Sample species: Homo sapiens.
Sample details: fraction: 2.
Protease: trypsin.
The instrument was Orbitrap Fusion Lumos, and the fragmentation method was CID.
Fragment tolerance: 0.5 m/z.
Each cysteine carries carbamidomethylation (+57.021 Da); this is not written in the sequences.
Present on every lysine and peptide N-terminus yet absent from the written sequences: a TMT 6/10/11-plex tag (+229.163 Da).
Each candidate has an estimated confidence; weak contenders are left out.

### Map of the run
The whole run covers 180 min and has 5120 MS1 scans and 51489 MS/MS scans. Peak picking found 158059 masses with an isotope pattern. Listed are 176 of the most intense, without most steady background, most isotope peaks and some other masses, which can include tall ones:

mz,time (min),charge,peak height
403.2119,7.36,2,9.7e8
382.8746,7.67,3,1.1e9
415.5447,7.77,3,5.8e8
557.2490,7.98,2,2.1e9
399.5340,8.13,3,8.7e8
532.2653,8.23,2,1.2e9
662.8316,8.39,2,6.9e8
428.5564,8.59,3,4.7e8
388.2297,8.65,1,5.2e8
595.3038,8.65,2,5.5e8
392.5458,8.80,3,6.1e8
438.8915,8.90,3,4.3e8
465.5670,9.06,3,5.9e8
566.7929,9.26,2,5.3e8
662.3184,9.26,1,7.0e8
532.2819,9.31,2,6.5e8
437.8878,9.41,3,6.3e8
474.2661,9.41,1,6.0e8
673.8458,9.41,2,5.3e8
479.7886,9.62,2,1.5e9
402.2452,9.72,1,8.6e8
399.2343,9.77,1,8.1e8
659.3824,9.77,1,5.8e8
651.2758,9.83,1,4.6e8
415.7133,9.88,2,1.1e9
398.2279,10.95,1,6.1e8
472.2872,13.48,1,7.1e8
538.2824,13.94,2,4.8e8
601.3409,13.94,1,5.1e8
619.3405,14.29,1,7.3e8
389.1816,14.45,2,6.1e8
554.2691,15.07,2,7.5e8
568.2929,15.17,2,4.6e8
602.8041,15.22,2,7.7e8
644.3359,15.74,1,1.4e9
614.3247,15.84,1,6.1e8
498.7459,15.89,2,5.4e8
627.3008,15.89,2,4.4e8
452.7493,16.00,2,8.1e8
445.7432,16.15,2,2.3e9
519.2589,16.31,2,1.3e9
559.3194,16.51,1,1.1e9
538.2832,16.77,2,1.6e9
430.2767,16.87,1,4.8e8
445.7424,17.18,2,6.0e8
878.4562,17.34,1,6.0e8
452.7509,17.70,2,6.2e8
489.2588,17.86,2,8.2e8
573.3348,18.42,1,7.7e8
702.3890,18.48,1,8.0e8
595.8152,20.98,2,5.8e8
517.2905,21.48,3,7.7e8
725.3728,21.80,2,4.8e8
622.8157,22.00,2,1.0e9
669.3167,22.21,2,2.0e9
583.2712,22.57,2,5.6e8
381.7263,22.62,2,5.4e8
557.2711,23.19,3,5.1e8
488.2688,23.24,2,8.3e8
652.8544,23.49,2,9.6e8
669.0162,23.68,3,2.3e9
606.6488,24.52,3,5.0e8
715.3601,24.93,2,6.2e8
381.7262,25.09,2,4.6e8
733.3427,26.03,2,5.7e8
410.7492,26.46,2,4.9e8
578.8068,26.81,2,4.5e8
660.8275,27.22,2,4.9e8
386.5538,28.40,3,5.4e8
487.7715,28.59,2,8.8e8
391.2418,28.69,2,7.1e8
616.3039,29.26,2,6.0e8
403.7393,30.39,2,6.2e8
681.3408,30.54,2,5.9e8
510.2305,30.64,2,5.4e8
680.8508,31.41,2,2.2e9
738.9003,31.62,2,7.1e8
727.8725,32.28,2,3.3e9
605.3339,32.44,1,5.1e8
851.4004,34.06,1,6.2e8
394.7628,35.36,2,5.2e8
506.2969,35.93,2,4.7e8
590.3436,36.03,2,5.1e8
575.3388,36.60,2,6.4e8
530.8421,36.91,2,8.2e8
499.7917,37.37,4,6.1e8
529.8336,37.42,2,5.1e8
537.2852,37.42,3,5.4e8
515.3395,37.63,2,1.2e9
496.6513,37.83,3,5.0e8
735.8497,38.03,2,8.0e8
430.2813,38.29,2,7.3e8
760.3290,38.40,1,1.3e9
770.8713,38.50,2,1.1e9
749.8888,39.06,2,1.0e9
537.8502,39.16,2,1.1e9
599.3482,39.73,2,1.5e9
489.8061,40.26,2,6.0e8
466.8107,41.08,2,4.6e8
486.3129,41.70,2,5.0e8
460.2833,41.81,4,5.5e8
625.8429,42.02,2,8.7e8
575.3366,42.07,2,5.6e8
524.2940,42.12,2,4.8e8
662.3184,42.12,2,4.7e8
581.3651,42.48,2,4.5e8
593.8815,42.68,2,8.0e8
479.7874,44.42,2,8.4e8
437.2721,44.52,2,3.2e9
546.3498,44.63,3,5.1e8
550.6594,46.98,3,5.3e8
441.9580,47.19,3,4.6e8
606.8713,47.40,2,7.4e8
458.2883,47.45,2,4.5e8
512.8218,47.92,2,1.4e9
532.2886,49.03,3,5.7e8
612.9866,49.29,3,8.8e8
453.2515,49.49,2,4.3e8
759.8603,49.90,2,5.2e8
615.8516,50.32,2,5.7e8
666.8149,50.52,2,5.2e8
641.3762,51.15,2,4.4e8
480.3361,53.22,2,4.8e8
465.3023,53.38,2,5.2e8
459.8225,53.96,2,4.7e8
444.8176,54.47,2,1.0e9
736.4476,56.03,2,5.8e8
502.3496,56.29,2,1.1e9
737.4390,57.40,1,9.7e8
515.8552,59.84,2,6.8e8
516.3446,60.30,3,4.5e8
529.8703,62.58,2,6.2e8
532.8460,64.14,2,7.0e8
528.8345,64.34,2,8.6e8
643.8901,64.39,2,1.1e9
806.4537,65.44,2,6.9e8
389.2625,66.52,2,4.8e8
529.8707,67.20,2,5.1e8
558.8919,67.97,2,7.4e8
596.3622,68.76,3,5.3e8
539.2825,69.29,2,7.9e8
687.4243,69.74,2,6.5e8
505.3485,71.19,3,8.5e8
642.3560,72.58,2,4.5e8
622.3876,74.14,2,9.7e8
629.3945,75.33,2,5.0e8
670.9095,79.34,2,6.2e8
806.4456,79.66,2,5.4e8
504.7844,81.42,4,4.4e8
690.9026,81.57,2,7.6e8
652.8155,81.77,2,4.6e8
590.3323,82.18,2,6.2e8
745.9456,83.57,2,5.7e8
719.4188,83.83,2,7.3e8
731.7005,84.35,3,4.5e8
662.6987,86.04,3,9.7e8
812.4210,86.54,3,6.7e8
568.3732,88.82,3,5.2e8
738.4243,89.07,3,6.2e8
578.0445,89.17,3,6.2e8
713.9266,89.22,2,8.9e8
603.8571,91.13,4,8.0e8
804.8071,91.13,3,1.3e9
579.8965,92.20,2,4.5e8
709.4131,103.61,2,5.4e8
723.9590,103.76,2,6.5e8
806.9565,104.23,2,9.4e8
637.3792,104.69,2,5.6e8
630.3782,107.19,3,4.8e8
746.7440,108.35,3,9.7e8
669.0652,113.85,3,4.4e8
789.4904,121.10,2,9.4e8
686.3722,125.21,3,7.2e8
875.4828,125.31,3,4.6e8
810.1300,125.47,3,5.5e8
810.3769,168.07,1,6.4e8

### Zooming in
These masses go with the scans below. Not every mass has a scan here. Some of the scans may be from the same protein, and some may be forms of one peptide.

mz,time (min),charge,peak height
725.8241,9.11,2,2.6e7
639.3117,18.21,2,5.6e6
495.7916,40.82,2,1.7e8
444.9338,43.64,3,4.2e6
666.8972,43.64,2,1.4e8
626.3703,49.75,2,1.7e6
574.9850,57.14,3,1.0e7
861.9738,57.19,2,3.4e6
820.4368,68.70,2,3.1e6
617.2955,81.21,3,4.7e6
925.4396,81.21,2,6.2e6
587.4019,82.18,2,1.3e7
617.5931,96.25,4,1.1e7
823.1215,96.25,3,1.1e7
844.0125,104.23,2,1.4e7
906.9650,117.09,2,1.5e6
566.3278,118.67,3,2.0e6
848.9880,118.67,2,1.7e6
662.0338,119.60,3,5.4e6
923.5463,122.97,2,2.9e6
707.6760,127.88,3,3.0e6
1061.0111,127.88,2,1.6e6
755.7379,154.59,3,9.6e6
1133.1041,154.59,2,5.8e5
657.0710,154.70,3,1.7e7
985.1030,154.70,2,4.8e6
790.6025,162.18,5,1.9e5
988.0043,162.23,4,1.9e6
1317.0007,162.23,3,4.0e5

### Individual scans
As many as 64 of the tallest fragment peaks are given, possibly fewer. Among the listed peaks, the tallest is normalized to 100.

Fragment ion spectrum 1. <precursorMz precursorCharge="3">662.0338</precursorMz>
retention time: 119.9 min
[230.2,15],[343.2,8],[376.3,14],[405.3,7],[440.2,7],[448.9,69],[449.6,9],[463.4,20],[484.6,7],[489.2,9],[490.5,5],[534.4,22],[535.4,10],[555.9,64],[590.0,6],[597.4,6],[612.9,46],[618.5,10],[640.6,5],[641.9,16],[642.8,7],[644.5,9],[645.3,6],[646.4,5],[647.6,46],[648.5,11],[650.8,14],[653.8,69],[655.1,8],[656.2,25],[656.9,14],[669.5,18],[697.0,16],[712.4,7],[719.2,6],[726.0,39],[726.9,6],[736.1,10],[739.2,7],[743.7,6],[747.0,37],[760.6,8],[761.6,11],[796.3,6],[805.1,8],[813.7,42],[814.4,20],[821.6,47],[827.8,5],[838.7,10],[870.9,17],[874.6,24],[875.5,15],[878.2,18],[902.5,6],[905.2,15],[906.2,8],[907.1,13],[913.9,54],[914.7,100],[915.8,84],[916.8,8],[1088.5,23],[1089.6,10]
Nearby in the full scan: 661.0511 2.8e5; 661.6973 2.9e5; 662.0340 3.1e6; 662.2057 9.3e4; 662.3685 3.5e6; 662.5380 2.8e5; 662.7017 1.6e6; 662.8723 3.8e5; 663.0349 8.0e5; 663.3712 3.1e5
Fragment matches: 376.3: y1 | 489.2: y2 | 760.6: y5 | 669.5: y10++ | 905.2: b7 | 612.9: b9++ | 805.1: b13++ | 647.6: b10-H2O++ or b4 | 906.2: b7 13C
Proposed sequence: NSESGNSRYSIALK
How sure: low

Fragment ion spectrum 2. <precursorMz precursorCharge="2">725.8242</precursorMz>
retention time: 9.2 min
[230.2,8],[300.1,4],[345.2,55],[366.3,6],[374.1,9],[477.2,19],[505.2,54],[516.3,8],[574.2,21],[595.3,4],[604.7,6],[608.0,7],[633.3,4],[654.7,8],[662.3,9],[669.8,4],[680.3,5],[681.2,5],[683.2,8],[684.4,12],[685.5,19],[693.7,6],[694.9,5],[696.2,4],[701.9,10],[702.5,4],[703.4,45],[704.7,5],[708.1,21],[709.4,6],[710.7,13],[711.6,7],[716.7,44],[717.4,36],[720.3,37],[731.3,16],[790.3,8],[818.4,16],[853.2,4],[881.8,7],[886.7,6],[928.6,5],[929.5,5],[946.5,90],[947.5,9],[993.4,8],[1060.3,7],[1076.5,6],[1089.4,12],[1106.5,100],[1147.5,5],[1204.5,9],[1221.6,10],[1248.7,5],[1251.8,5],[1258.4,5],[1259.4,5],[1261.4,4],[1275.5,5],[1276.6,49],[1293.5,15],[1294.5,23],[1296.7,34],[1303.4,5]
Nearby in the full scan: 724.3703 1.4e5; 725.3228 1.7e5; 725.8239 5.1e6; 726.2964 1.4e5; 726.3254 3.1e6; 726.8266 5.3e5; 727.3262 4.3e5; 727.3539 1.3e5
Fragment matches: 633.3: y5 | 720.3: y6 | 946.5: y8 | 1106.5: y9 | 345.2: b1 | 731.3: b4 | 818.4: b5 | 1060.3: b7 | 1147.5: b8 | 1276.6: b9 | 374.1: y3-NH3 | 702.5: y6-H2O | 1089.4: y9-NH3 | 1259.4: b9-NH3 | 477.2: a2 | 574.2: a3 | 703.4: a4 | 790.3: a5 | 505.2: y4 or b2 | 716.7: precursor-H2O++ | 947.5: y8 13C
Proposed sequence: DCPESQNSER
How sure: high

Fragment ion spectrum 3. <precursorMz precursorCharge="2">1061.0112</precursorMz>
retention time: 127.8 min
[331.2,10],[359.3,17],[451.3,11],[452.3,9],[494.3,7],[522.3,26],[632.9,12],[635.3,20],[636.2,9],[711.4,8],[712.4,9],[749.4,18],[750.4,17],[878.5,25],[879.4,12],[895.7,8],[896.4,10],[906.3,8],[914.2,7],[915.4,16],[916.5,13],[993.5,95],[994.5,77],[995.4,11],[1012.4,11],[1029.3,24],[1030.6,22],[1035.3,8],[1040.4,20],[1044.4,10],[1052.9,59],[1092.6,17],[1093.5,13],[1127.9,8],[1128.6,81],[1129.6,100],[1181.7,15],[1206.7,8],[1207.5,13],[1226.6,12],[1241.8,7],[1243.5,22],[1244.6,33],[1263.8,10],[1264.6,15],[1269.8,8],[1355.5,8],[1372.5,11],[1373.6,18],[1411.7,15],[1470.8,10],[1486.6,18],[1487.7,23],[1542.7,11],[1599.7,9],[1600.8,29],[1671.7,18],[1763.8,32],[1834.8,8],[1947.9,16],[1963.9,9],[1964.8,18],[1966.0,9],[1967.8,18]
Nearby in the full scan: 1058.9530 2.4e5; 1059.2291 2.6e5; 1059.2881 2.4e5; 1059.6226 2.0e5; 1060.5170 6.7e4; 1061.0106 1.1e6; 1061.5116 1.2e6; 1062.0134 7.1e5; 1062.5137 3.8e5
Fragment matches: 451.3: y3 | 711.4: y5 | 915.4: y7 | 1029.3: y8 | 1128.6: y9 | 1243.5: y10 | 1372.5: y11 | 1486.6: y12 | 1599.7: y13 | 359.3: b1 | 522.3: b2 | 635.3: b3 | 749.4: b4 | 878.5: b5 | 993.5: b6 | 1092.6: b7 | 1206.7: b8 | 1263.8: b9 | 1012.4: y8-NH3 | 1226.6: y10-NH3 | 1355.5: y11-NH3 | 331.2: a1 | 494.3: a2 | 1052.9: precursor-NH3++ | 636.2: b3 13C | 879.4: b5 13C | 994.5: b6 13C | 1093.5: b7 13C
Proposed sequence: EYLNEDVNGFMEYLR
How sure: high

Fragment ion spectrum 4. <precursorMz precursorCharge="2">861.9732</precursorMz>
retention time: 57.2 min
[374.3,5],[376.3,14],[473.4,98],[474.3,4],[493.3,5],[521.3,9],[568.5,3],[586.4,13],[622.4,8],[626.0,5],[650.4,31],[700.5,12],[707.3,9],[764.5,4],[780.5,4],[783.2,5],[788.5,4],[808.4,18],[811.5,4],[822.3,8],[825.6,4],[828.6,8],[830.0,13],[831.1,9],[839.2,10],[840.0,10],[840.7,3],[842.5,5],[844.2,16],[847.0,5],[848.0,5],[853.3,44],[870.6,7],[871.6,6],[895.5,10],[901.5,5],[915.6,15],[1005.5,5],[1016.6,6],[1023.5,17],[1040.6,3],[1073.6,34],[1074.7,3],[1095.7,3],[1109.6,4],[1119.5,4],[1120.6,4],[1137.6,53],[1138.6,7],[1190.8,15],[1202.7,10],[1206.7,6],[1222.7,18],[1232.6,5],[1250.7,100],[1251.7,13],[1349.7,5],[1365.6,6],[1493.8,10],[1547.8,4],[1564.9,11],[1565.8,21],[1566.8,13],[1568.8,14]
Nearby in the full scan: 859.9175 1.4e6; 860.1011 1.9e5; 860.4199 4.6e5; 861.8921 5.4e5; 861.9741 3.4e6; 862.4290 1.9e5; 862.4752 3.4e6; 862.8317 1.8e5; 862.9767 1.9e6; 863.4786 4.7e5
Fragment matches: 376.3: y1 | 473.4: y2 | 586.4: y3 | 700.5: y4 | 828.6: y5 | 915.6: y6 | 1016.6: y7 | 1073.6: y8 | 1202.7: y9 | 1349.7: y10 | 374.3: b2 | 521.3: b3 | 650.4: b4 | 707.3: b5 | 808.4: b6 | 895.5: b7 | 1023.5: b8 | 1137.6: b9 | 1250.7: b10 | 568.5: y3-H2O | 811.5: y5-NH3 | 1005.5: b8-H2O | 1119.5: b9-H2O | 1120.6: b9-NH3 | 1232.6: b10-H2O | 493.3: a3 | 622.4: a4 | 780.5: a6 | 1109.6: a9 | 1222.7: a10 | 853.3: precursor-H2O++ | 474.3: y2 13C | 1074.7: y8 13C | 1138.6: b9 13C | 1251.7: b10 13C
Proposed sequence: GSFEGTSQNLPK
How sure: high

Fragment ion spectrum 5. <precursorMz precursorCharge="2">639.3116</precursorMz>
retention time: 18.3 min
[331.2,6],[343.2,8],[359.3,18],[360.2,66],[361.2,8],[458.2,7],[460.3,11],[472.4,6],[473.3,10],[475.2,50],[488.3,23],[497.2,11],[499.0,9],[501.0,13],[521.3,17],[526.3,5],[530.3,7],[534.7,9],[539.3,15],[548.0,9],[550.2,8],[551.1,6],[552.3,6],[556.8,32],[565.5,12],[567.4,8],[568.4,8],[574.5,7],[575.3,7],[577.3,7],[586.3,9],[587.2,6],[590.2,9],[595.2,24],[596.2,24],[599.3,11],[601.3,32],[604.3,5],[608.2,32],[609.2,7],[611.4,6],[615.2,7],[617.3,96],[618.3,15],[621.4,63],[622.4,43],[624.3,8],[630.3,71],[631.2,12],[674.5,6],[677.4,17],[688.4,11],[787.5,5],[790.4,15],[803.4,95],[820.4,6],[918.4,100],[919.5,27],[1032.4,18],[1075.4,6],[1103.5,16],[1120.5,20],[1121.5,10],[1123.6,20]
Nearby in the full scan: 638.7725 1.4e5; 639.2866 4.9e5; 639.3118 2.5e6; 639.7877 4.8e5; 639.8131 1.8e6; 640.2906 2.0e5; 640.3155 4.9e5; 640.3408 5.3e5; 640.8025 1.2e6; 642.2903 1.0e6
Fragment matches: 360.2: y3 | 475.2: y4 | 590.2: y5 | 677.4: y6 | 790.4: y7 | 919.5: y8 | 359.3: b1 | 488.3: b2 | 601.3: b3 | 688.4: b4 | 803.4: b5 | 918.4: b6 | 1032.4: b7 | 1103.5: b8 | 343.2: y3-NH3 | 458.2: y4-NH3 | 331.2: a1 | 460.3: a2 | 1075.4: a8 | 630.3: precursor-H2O++ | 361.2: y3 13C
Proposed sequence: EEISDDNAR
How sure: high

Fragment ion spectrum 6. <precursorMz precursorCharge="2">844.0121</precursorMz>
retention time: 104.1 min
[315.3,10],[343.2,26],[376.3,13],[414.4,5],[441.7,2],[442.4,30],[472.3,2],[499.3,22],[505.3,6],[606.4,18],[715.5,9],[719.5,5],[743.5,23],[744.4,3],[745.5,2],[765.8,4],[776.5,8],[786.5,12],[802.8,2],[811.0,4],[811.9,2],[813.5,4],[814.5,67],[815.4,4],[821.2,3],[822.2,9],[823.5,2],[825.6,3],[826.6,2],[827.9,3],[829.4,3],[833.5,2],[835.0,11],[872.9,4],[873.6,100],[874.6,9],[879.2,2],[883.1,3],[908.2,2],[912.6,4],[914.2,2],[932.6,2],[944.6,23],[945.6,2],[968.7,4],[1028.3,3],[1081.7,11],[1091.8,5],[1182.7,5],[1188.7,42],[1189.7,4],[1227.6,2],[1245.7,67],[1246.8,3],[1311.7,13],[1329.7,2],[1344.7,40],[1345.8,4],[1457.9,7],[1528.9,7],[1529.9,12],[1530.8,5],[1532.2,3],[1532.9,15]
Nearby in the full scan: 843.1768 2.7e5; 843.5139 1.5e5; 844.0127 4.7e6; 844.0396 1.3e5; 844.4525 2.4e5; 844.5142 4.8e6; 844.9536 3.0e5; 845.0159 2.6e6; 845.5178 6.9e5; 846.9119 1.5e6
Fragment matches: 376.3: y1 | 505.3: y2 | 606.4: y3 | 719.5: y4 | 776.5: y5 | 873.6: y6 | 944.6: y7 | 1091.8: y8 | 1188.7: y9 | 1245.7: y10 | 1344.7: y11 | 343.2: b1 | 442.4: b2 | 499.3: b3 | 743.5: b5 | 814.5: b6 | 968.7: b8 | 1081.7: b9 | 1182.7: b10 | 1311.7: b11 | 315.3: a1 | 414.4: a2 | 715.5: a5 | 786.5: a6 | 835.0: precursor-H2O++ | 744.4: b5 13C | 815.4: b6 13C | 874.6: y6 13C | 945.6: y7 13C | 1189.7: y9 13C | 1246.8: y10 13C | 1345.8: y11 13C
Proposed sequence: LVGPFAPGITEK
How sure: high

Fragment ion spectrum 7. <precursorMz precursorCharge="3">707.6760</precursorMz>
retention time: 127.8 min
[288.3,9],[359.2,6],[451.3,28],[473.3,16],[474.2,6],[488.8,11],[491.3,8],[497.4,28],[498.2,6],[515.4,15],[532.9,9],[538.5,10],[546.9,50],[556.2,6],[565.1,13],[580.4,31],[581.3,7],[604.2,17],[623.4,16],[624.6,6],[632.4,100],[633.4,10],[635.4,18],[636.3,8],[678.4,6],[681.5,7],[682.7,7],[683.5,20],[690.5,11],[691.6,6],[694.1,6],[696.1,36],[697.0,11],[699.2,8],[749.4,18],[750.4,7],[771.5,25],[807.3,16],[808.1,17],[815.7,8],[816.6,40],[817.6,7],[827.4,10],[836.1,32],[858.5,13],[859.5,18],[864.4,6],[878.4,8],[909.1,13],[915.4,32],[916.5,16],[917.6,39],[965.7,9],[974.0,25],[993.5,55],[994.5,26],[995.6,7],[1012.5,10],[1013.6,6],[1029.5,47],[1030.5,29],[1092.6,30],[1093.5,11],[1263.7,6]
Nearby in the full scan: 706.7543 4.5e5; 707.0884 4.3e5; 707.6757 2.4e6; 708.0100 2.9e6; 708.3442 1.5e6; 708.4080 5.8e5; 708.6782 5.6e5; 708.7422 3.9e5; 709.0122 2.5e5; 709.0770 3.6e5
Same neutral mass as scan 3, in a different charge state and at about the same time. The peaks in common include that scan's b4, b5, b6, b7, b9, y3, y7 and y8.
Fragment matches: 288.3: y2 | 451.3: y3 | 580.4: y4 | 858.5: y6 | 915.4: y7 | 1029.5: y8 | 515.4: y8++ | 565.1: y9++ | 359.2: b1 | 635.4: b3 | 749.4: b4 | 878.4: b5 | 993.5: b6 | 497.4: b6++ | 1092.6: b7 | 546.9: b7++ | 604.2: b8++ | 1263.7: b9 | 632.4: b9++ | 771.5: b11++ | 836.1: b12++ | 917.6: b13++ | 974.0: b14++ | 623.4: b9-H2O++ | 581.3: y4 13C | 636.3: b3 13C | 750.4: b4 13C | 916.5: y7 13C | 994.5: b6 13C | 1030.5: y8 13C | 1093.5: b7 13C
Proposed sequence: EYLNEDVNGFMEYLR
How sure: high

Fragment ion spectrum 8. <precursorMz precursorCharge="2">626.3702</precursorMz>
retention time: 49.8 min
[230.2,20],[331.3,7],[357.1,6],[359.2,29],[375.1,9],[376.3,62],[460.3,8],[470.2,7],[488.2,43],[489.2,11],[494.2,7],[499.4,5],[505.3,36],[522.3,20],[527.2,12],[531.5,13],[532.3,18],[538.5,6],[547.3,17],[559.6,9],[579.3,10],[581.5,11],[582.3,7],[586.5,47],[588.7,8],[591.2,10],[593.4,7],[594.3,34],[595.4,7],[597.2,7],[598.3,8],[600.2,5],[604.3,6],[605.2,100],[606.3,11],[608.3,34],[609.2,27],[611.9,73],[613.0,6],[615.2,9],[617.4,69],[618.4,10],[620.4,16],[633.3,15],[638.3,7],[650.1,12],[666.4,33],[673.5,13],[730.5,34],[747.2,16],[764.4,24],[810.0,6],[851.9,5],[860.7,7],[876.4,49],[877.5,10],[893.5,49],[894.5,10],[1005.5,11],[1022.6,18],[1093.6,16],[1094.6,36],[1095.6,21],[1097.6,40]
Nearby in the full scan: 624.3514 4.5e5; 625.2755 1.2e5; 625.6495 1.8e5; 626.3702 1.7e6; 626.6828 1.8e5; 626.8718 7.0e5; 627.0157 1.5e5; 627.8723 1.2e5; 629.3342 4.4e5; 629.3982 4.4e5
Fragment matches: 376.3: y1 | 586.5: y3 | 673.5: y4 | 730.5: y5 | 893.5: y6 | 359.2: b1 | 522.3: b2 | 579.3: b3 | 666.4: b4 | 876.4: b6 | 331.3: a1 | 494.2: a2 | 638.3: a4 | 617.4: precursor-H2O++ | 877.5: b6 13C | 894.5: y6 13C
Proposed sequence: EYGSPLK
How sure: high

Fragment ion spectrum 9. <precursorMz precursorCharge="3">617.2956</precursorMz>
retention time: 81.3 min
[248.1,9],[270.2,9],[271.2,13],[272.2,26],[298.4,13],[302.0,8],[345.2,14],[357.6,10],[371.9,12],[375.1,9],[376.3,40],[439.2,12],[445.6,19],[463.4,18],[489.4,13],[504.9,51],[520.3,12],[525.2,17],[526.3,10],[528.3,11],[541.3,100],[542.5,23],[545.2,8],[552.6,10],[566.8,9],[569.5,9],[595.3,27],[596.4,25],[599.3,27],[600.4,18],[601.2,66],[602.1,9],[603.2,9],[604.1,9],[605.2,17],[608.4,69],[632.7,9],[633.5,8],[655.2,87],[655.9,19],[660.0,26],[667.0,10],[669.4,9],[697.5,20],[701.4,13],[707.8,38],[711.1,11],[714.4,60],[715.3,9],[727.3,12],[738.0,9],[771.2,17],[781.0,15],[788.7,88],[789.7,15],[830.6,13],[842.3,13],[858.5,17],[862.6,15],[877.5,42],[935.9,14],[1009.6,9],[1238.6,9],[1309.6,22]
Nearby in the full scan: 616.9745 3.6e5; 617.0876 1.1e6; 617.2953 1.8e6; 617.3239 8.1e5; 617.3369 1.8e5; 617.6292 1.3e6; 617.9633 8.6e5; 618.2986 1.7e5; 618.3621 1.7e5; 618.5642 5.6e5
Fragment matches: 272.2: y2 | 541.3: y5 | 271.2: y5++ | 727.3: y7 | 842.3: y8 | 697.5: y12++ | 528.3: b3 | 714.4: b4 | 877.5: b5 | 504.9: b6++ | 1238.6: b8 | 1309.6: b9 | 655.2: b9++ | 595.3: y6-NH3 | 781.0: b12-H2O++ | 439.2: b2-H2O or b5++ | 542.5: y5 13C | 715.3: b4 13C
Proposed sequence: VQAWYMDDAPGDPR
How sure: high

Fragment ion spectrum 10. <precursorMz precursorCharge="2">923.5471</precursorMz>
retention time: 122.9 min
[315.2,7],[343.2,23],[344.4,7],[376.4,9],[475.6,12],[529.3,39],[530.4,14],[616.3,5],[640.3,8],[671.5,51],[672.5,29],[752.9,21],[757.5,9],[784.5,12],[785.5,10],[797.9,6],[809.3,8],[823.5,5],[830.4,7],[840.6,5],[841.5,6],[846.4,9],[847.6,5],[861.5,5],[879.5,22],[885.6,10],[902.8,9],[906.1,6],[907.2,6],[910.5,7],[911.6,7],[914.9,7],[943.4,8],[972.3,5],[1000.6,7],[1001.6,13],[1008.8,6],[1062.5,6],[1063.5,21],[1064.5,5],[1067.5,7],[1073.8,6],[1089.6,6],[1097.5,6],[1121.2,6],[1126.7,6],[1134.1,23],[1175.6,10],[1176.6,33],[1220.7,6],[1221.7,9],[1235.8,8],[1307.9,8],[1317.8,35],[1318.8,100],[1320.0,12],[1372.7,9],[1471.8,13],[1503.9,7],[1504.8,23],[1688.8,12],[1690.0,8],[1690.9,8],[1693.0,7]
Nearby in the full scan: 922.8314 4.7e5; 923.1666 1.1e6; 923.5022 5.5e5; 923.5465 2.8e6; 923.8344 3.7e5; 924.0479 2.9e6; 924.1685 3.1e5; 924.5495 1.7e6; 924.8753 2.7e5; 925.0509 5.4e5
Fragment matches: 376.4: y1 | 671.5: y4 | 784.5: y5 | 1000.6: y7 | 1220.7: y9 | 1317.8: y10 | 1503.9: y11 | 752.9: y11++ | 343.2: b1 | 529.3: b2 | 846.4: b5 | 1062.5: b7 | 1175.6: b8 | 315.2: a1 | 530.4: b2 13C | 672.5: y4 13C | 847.6: b5 13C
Proposed sequence: IWPGYSELPVVK
How sure: high

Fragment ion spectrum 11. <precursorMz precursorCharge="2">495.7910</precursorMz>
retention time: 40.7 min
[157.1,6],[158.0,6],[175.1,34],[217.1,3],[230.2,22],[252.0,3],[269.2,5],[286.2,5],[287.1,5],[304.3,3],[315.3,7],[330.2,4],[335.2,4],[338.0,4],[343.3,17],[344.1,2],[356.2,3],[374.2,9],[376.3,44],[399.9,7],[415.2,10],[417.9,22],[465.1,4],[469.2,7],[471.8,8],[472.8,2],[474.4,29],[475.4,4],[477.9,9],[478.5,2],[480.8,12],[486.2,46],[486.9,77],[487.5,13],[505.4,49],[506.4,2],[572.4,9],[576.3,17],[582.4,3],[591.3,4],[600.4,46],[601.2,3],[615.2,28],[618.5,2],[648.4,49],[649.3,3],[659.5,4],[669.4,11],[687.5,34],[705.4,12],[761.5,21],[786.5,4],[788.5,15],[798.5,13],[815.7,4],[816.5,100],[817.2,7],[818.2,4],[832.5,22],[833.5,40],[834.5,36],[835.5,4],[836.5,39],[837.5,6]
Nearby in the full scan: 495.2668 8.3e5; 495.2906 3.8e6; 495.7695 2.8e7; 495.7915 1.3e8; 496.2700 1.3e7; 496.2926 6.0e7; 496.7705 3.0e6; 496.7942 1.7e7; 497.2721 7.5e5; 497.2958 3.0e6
Fragment matches: 175.1: y1 | 304.3: y2 | 591.3: y5 | 648.4: y6 | 343.3: b1 | 600.4: b4 | 687.5: b5 | 816.5: b6 | 157.1: y1-H2O | 286.2: y2-H2O | 374.2: y3-NH3 | 469.2: b3-H2O | 582.4: b4-H2O | 669.4: b5-H2O | 798.5: b6-H2O | 315.3: a1 | 572.4: a4 | 659.5: a5 | 788.5: a6 | 486.9: precursor-H2O++ | 649.3: y6 13C
Proposed sequence: LGSLSER
How sure: high

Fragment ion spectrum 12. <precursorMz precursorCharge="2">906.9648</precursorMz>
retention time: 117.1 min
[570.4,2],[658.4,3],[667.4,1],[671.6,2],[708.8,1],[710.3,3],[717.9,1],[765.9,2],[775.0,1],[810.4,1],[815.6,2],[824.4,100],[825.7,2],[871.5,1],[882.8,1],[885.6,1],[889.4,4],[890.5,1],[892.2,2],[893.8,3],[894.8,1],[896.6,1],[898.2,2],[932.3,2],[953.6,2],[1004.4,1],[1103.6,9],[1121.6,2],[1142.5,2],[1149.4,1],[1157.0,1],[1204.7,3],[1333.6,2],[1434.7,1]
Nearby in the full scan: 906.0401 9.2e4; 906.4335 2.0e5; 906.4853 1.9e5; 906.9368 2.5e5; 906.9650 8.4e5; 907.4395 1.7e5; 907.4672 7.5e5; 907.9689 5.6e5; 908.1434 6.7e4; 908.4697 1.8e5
Fragment matches: 710.3: y6 | 889.4: b6 | 1103.6: b8 | 1204.7: b9 | 1333.6: b10 | 1434.7: b11 | 898.2: precursor-H2O++ | 890.5: b6 13C
Proposed sequence: QLVTSMDVTETNVF
How sure: fairly high

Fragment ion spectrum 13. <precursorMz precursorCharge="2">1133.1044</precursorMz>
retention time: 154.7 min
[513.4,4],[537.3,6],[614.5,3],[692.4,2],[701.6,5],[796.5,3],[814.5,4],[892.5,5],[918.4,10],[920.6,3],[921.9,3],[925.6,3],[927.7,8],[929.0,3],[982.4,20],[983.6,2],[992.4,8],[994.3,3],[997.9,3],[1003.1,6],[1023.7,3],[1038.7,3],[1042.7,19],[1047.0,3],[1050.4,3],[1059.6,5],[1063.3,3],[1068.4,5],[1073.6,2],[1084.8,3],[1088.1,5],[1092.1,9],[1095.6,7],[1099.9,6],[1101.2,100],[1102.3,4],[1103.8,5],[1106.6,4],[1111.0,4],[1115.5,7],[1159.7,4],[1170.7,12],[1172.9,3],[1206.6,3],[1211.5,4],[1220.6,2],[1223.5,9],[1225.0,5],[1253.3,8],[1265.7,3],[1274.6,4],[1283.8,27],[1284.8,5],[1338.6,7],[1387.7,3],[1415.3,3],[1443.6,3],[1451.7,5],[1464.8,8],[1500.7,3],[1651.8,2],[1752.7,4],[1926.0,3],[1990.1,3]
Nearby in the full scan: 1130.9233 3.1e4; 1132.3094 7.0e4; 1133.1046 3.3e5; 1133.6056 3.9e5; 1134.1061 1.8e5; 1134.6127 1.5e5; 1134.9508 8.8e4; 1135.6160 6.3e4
Fragment matches: 982.4: y8 | 1095.6: y9 | 1223.5: y10 | 1338.6: y11 | 1451.7: y12 | 1651.8: y14 | 513.4: b3 | 614.5: b4 | 814.5: b6 | 927.7: b7 | 1042.7: b8 | 1170.7: b9 | 1283.8: b10 | 1990.1: b16 | 1206.6: y10-NH3 | 796.5: b6-H2O | 1265.7: b10-H2O | 983.6: y8 13C | 1284.8: b10 13C
Proposed sequence: AVITSLLDQIPEM[Oxidation]FADTR
How sure: high

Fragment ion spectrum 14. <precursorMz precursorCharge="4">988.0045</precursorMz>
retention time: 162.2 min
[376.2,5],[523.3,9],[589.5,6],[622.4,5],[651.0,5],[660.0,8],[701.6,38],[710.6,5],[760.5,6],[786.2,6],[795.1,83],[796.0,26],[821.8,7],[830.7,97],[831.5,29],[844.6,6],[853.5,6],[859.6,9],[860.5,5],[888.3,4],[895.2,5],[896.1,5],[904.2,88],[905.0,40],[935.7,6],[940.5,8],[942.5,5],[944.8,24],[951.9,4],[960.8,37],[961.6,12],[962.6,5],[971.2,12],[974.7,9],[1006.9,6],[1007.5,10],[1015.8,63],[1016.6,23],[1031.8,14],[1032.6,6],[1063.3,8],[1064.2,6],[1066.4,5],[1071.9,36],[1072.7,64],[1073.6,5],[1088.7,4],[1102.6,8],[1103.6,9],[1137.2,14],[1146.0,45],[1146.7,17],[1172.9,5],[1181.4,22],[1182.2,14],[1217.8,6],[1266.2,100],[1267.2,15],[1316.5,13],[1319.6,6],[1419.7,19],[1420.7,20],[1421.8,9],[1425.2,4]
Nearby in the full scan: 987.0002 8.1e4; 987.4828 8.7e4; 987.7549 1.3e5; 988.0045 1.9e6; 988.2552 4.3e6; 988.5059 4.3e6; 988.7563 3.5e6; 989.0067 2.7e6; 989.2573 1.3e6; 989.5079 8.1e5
Fragment matches: 523.3: y2 | 622.4: y3 | 853.5: y5 | 940.5: y6 | 1071.9: y7 | 795.1: y12++ | 830.7: y13++ | 904.2: y14++ | 960.8: y15++ | 1316.5: y22++ | 589.5: b3 | 760.5: b5 | 859.6: b6 | 974.7: b7 | 1217.8: b10 | 1419.7: b12 | 944.8: b16++ | 1015.8: b18++ | 1146.0: b20++ | 1181.4: b21++ | 935.7: b16-H2O++ | 971.2: b17-H2O++ | 1006.9: b18-H2O++ | 1063.3: b19-H2O++ | 1031.8: b8 or y17++ | 860.5: b6 13C | 1420.7: b12 13C
Proposed sequence: IFVGNVDGADTTPEELAALFAPYGTVMSCAVM[Oxidation]K
How sure: high

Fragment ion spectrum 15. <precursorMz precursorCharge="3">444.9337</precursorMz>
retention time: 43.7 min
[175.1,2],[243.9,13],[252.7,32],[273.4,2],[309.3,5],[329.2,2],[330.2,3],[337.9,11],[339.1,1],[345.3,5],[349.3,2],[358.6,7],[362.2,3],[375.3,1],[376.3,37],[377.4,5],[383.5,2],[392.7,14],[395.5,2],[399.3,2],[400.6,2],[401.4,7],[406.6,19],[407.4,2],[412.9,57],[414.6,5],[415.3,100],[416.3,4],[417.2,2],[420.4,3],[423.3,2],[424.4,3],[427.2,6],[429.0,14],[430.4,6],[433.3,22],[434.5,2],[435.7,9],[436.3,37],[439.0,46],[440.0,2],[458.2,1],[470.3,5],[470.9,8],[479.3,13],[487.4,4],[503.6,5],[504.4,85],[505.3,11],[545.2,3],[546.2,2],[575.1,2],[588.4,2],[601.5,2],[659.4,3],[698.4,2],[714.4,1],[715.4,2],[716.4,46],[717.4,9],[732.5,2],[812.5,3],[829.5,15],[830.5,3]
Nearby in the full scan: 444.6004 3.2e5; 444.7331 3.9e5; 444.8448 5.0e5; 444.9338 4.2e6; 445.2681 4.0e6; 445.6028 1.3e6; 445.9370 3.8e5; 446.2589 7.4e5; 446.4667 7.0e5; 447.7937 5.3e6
Fragment matches: 376.3: y1 | 504.4: y2 | 252.7: y2++ | 309.3: y3++ | 337.9: y4++ | 329.2: b1 | 430.4: b2 | 659.4: b4 | 330.2: b4++ | 716.4: b5 | 829.5: b6 | 415.3: b6++ | 479.3: b7++ | 487.4: y2-NH3 | 812.5: b6-NH3 | 439.0: precursor-H2O+++ | 377.4: y1 13C | 505.3: y2 13C | 717.4: b5 13C | 830.5: b6 13C
Proposed sequence: VTDNGLQK
How sure: high

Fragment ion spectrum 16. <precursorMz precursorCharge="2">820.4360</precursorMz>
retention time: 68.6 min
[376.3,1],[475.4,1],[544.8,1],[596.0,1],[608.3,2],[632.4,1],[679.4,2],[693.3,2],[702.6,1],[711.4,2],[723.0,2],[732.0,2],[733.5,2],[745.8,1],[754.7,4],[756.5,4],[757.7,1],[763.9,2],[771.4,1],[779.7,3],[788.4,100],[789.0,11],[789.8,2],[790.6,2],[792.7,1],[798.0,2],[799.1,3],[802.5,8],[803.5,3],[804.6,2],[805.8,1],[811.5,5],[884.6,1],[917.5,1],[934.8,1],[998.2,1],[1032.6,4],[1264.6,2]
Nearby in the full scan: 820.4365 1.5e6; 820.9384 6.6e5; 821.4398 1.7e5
Fragment matches: 811.5: precursor-H2O++
Proposed sequence: YSGRPVNLM[Oxidation]GTSL
How sure: fairly high

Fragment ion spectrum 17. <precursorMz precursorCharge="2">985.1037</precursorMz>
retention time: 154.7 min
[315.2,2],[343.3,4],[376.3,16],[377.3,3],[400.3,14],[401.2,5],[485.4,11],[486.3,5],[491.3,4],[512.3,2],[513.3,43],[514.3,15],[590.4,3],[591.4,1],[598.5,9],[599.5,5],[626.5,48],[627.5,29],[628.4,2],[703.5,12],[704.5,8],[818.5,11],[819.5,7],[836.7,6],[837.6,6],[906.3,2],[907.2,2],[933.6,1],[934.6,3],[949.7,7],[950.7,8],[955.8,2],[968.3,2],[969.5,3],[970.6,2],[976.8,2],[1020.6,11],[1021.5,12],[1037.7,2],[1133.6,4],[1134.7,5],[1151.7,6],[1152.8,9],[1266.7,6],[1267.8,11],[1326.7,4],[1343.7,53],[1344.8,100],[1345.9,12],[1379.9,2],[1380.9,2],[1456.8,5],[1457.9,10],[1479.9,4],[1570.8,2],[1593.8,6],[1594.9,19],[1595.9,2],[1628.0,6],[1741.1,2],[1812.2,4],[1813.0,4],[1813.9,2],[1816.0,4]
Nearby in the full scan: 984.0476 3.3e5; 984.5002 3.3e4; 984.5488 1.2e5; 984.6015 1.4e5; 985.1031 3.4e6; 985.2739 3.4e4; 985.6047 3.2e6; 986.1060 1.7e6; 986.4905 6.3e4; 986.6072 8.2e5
Fragment matches: 376.3: y1 | 491.3: y2 | 590.4: y3 | 703.5: y4 | 818.5: y5 | 933.6: y6 | 1020.6: y7 | 1133.6: y8 | 1343.7: y10 | 1456.8: y11 | 343.3: b1 | 400.3: b2 | 513.3: b3 | 626.5: b4 | 836.7: b6 | 949.7: b7 | 1151.7: b9 | 1266.7: b10 | 1379.9: b11 | 1593.8: b13 | 1326.7: y10-NH3 | 1134.7: b9-NH3 | 315.2: a1 | 485.4: a3 | 598.5: a4 | 377.3: y1 13C | 401.2: b2 13C | 514.3: b3 13C | 591.4: y3 13C | 819.5: y5 13C
Proposed sequence: LGLIPLISDDIVDK
How sure: high

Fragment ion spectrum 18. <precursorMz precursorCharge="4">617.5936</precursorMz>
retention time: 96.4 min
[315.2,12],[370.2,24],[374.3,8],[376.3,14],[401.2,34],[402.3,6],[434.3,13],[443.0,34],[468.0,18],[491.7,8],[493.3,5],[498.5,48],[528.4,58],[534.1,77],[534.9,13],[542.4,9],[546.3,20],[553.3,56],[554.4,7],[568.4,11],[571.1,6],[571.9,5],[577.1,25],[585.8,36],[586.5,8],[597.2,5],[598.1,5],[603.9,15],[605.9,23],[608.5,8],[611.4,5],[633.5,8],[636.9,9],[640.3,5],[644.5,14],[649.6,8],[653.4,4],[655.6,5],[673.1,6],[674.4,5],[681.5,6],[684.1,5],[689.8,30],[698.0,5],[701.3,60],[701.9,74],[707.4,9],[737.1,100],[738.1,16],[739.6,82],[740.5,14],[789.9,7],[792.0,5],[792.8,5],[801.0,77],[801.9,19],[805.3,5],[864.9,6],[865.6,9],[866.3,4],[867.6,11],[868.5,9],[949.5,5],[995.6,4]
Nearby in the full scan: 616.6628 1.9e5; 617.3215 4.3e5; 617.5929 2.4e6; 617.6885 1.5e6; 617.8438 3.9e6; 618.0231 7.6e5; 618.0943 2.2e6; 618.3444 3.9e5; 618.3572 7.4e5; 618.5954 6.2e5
Fragment matches: 401.2: y3 | 585.8: y8++ | 701.3: y10++ | 468.0: y10+++ | 737.1: y11++ | 801.0: y12++ | 864.9: y13++ | 553.3: b3 | 739.6: b4 | 867.6: b5 | 995.6: b6 | 498.5: b6++ | 649.6: b9++ | 315.2: a1 | 528.4: y7++ or y12-H2O+++ | 577.1: y13+++ or y8-H2O++ | 402.3: y3 13C | 554.4: b3 13C | 740.5: b4 13C
Proposed sequence: LPLWQQACADPSKIPER
How sure: high

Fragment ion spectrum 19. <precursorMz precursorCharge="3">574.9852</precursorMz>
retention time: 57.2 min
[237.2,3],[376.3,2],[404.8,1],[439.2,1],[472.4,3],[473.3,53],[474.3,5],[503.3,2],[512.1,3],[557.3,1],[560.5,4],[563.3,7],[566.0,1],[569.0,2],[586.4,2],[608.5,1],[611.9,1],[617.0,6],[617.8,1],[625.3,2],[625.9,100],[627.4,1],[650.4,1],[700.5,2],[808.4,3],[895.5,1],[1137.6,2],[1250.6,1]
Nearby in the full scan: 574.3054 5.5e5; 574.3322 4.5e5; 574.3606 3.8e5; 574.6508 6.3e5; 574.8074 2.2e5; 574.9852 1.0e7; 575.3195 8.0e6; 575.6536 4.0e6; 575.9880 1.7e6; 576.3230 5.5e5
Same neutral mass as scan 4, in a different charge state and at about the same time. Shared peaks include that scan's b6, b7, b9, b10, y1, y2, y3 and y4.
Fragment matches: 376.3: y1 | 473.3: y2 | 237.2: y2++ | 586.4: y3 | 700.5: y4 | 650.4: b4 | 808.4: b6 | 895.5: b7 | 512.1: b8++ | 1137.6: b9 | 1250.6: b10 | 625.9: b10++ | 560.5: b9-H2O++ | 617.0: b10-H2O++ | 569.0: precursor-H2O+++ | 474.3: y2 13C
Proposed sequence: GSFEGTSQNLPK
How sure: high

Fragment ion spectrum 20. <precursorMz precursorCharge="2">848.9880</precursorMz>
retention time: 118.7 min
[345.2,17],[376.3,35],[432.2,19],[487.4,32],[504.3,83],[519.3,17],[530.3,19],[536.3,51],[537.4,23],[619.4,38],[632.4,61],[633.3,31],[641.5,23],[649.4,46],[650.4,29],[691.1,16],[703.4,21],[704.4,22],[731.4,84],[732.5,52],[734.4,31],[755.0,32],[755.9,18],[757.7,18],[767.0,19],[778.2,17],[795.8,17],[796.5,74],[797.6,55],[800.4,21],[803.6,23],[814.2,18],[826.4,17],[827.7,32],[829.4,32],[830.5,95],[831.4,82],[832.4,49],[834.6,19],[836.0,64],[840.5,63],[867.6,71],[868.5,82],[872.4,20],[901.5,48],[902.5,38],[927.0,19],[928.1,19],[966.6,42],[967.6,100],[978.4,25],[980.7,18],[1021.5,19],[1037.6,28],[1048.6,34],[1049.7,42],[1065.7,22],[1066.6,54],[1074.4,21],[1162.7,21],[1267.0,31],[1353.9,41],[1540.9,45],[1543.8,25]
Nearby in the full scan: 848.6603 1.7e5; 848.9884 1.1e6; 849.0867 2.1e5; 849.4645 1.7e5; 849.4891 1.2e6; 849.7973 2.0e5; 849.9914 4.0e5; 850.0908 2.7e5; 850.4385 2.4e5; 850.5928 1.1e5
Fragment matches: 376.3: y1 | 536.3: y2 | 649.4: y3 | 796.5: y4 | 867.6: y5 | 966.6: y6 | 1065.7: y7 | 345.2: b1 | 432.2: b2 | 519.3: b3 | 632.4: b4 | 731.4: b5 | 830.5: b6 | 901.5: b7 | 1048.6: b8 | 537.4: y2 13C | 633.3: b4 13C | 732.5: b5 13C
Proposed sequence: DSSLVVAFICK
How sure: high

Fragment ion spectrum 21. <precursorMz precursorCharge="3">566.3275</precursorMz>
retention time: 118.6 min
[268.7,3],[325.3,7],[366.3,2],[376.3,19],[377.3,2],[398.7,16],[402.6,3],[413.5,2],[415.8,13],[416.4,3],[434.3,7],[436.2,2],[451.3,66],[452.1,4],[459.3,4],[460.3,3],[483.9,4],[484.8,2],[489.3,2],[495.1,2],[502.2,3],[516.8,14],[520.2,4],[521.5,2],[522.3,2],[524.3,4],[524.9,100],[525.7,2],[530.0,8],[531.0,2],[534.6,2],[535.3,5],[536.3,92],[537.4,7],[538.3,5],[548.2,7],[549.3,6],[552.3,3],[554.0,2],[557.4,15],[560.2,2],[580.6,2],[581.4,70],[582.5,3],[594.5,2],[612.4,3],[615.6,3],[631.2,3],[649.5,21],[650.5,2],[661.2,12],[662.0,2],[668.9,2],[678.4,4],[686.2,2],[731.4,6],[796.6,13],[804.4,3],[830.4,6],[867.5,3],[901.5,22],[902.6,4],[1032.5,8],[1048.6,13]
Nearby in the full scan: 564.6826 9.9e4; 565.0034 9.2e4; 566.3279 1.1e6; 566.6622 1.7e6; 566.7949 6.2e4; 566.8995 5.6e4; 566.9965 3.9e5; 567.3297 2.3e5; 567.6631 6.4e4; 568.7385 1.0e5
Same neutral mass as scan 20, at another charge and at about the same time. Recurring here: that scan's b6, b7, b8, y1, y2, y3, y4 and y5.
Fragment matches: 376.3: y1 | 536.3: y2 | 649.5: y3 | 796.6: y4 | 398.7: y4++ | 867.5: y5 | 434.3: y5++ | 483.9: y6++ | 731.4: b5 | 366.3: b5++ | 830.4: b6 | 415.8: b6++ | 901.5: b7 | 451.3: b7++ | 1048.6: b8 | 524.9: b8++ | 581.4: b9++ | 661.2: b10++ | 377.3: y1 13C | 537.4: y2 13C | 650.5: y3 13C | 902.6: b7 13C
Proposed sequence: DSSLVVAFICK
How sure: high

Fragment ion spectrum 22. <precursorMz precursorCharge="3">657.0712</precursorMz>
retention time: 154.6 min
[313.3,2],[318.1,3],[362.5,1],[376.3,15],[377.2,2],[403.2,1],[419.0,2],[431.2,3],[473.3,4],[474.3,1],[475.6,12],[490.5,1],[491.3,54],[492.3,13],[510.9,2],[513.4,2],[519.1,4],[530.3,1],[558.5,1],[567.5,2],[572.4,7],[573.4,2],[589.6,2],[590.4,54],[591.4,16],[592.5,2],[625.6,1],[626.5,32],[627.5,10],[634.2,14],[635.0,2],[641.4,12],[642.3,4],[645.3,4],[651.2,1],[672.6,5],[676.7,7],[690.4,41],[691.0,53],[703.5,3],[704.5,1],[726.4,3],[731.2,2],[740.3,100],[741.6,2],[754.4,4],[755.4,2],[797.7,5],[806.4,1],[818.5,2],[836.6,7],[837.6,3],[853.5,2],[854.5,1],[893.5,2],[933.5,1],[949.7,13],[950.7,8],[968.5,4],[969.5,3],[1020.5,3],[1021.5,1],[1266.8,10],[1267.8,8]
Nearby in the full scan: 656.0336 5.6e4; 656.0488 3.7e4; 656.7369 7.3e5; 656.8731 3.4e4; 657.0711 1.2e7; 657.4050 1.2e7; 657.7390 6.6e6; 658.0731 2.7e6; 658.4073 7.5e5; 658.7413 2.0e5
The same neutral mass as scan 17, at another charge and at about the same time. Shared peaks include scan 17's b7, b10, y1, y2, y3, y4, y5 and y7.
Fragment matches: 376.3: y1 | 491.3: y2 | 590.4: y3 | 703.5: y4 | 818.5: y5 | 1020.5: y7 | 510.9: y7++ | 672.6: y10++ | 513.4: b3 | 626.5: b4 | 836.6: b6 | 949.7: b7 | 475.6: b7++ | 1266.8: b10 | 634.2: b10++ | 690.4: b11++ | 740.3: b12++ | 797.7: b13++ | 473.3: y2-H2O | 572.4: y3-H2O | 377.2: y1 13C | 474.3: y2-H2O 13C | 492.3: y2 13C | 573.4: y3-H2O 13C | 591.4: y3 13C | 627.5: b4 13C | 704.5: y4 13C | 837.6: b6 13C | 950.7: b7 13C | 1021.5: y7 13C | 1267.8: b10 13C
Proposed sequence: LGLIPLISDDIVDK
How sure: high

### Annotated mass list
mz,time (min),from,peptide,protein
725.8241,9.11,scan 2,DCPESQNSER,ZCCHC9
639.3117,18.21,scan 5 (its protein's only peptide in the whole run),EEISDDNAR,DVL2 (rests on one peptide)
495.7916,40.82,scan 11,LGSLSER,PLIN3
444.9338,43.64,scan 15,VTDNGLQK,HK2
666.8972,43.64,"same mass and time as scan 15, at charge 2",VTDNGLQK,HK2
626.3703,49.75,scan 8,EYGSPLK,CDK11A (or a close relative)
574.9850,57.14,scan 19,GSFEGTSQNLPK,ZCCHC9
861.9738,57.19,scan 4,GSFEGTSQNLPK,ZCCHC9
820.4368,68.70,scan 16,YSGRPVNLM[Oxidation]GTSL,CDK5RAP3
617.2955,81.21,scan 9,VQAWYMDDAPGDPR,ADI1
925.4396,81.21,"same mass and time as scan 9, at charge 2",VQAWYMDDAPGDPR,ADI1
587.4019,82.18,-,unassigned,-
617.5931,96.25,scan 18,LPLWQQACADPSKIPER,BAIAP2
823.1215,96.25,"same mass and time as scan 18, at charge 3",LPLWQQACADPSKIPER,BAIAP2
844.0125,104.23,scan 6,LVGPFAPGITEK,PLIN3
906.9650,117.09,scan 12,QLVTSMDVTETNVF,SEC24C
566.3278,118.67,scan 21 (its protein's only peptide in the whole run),DSSLVVAFICK,ELAC2 (rests on one peptide)
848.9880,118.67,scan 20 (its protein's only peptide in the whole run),DSSLVVAFICK,ELAC2 (rests on one peptide)
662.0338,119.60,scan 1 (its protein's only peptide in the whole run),NSESGNSRYSIALK (only a guess),"SHE, if the peptide is right (rests on one peptide)"
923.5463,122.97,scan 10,IWPGYSELPVVK,CDK11A
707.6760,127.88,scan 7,EYLNEDVNGFMEYLR,ZCCHC9
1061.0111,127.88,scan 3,EYLNEDVNGFMEYLR,ZCCHC9
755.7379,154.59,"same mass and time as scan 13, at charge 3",AVITSLLDQIPEM[Oxidation]FADTR,SEC24C
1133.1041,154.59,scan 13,AVITSLLDQIPEM[Oxidation]FADTR,SEC24C
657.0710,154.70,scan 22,LGLIPLISDDIVDK,POLR2C
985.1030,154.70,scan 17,LGLIPLISDDIVDK,POLR2C
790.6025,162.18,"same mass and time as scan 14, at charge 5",IFVGNVDGADTTPEELAALFAPYGTVMSCAVM[Oxidation]K,RBM14
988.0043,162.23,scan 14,IFVGNVDGADTTPEELAALFAPYGTVMSCAVM[Oxidation]K,RBM14
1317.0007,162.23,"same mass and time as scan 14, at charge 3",IFVGNVDGADTTPEELAALFAPYGTVMSCAVM[Oxidation]K,RBM14

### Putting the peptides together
- Scans 2, 3, 4, 7 and 19: 3 peptides of Zinc finger CCHC domain-containing protein 9 (ZCCHC9, Q8N567). These scans cover residues 27-38, 66-80 and 225-234 of its 271 residues.
- Scans 6 and 11: 2 peptides of Perilipin-3 (PLIN3, O60664). These scans cover residues 239-245 and 417-428 of its 434 residues.
- Scans 8 and 10: 2 peptides of Cyclin-dependent kinase 11A (CDK11A, Q9UQ88). These scans cover residues 574-580 and 649-660 of its 783 residues. 1 of the peptides could also come from a close relative.
- Scans 12 and 13: 2 peptides of Protein transport protein Sec24C (SEC24C, P53992). These scans cover residues 596-613 and 933-946 of its 1094 residues.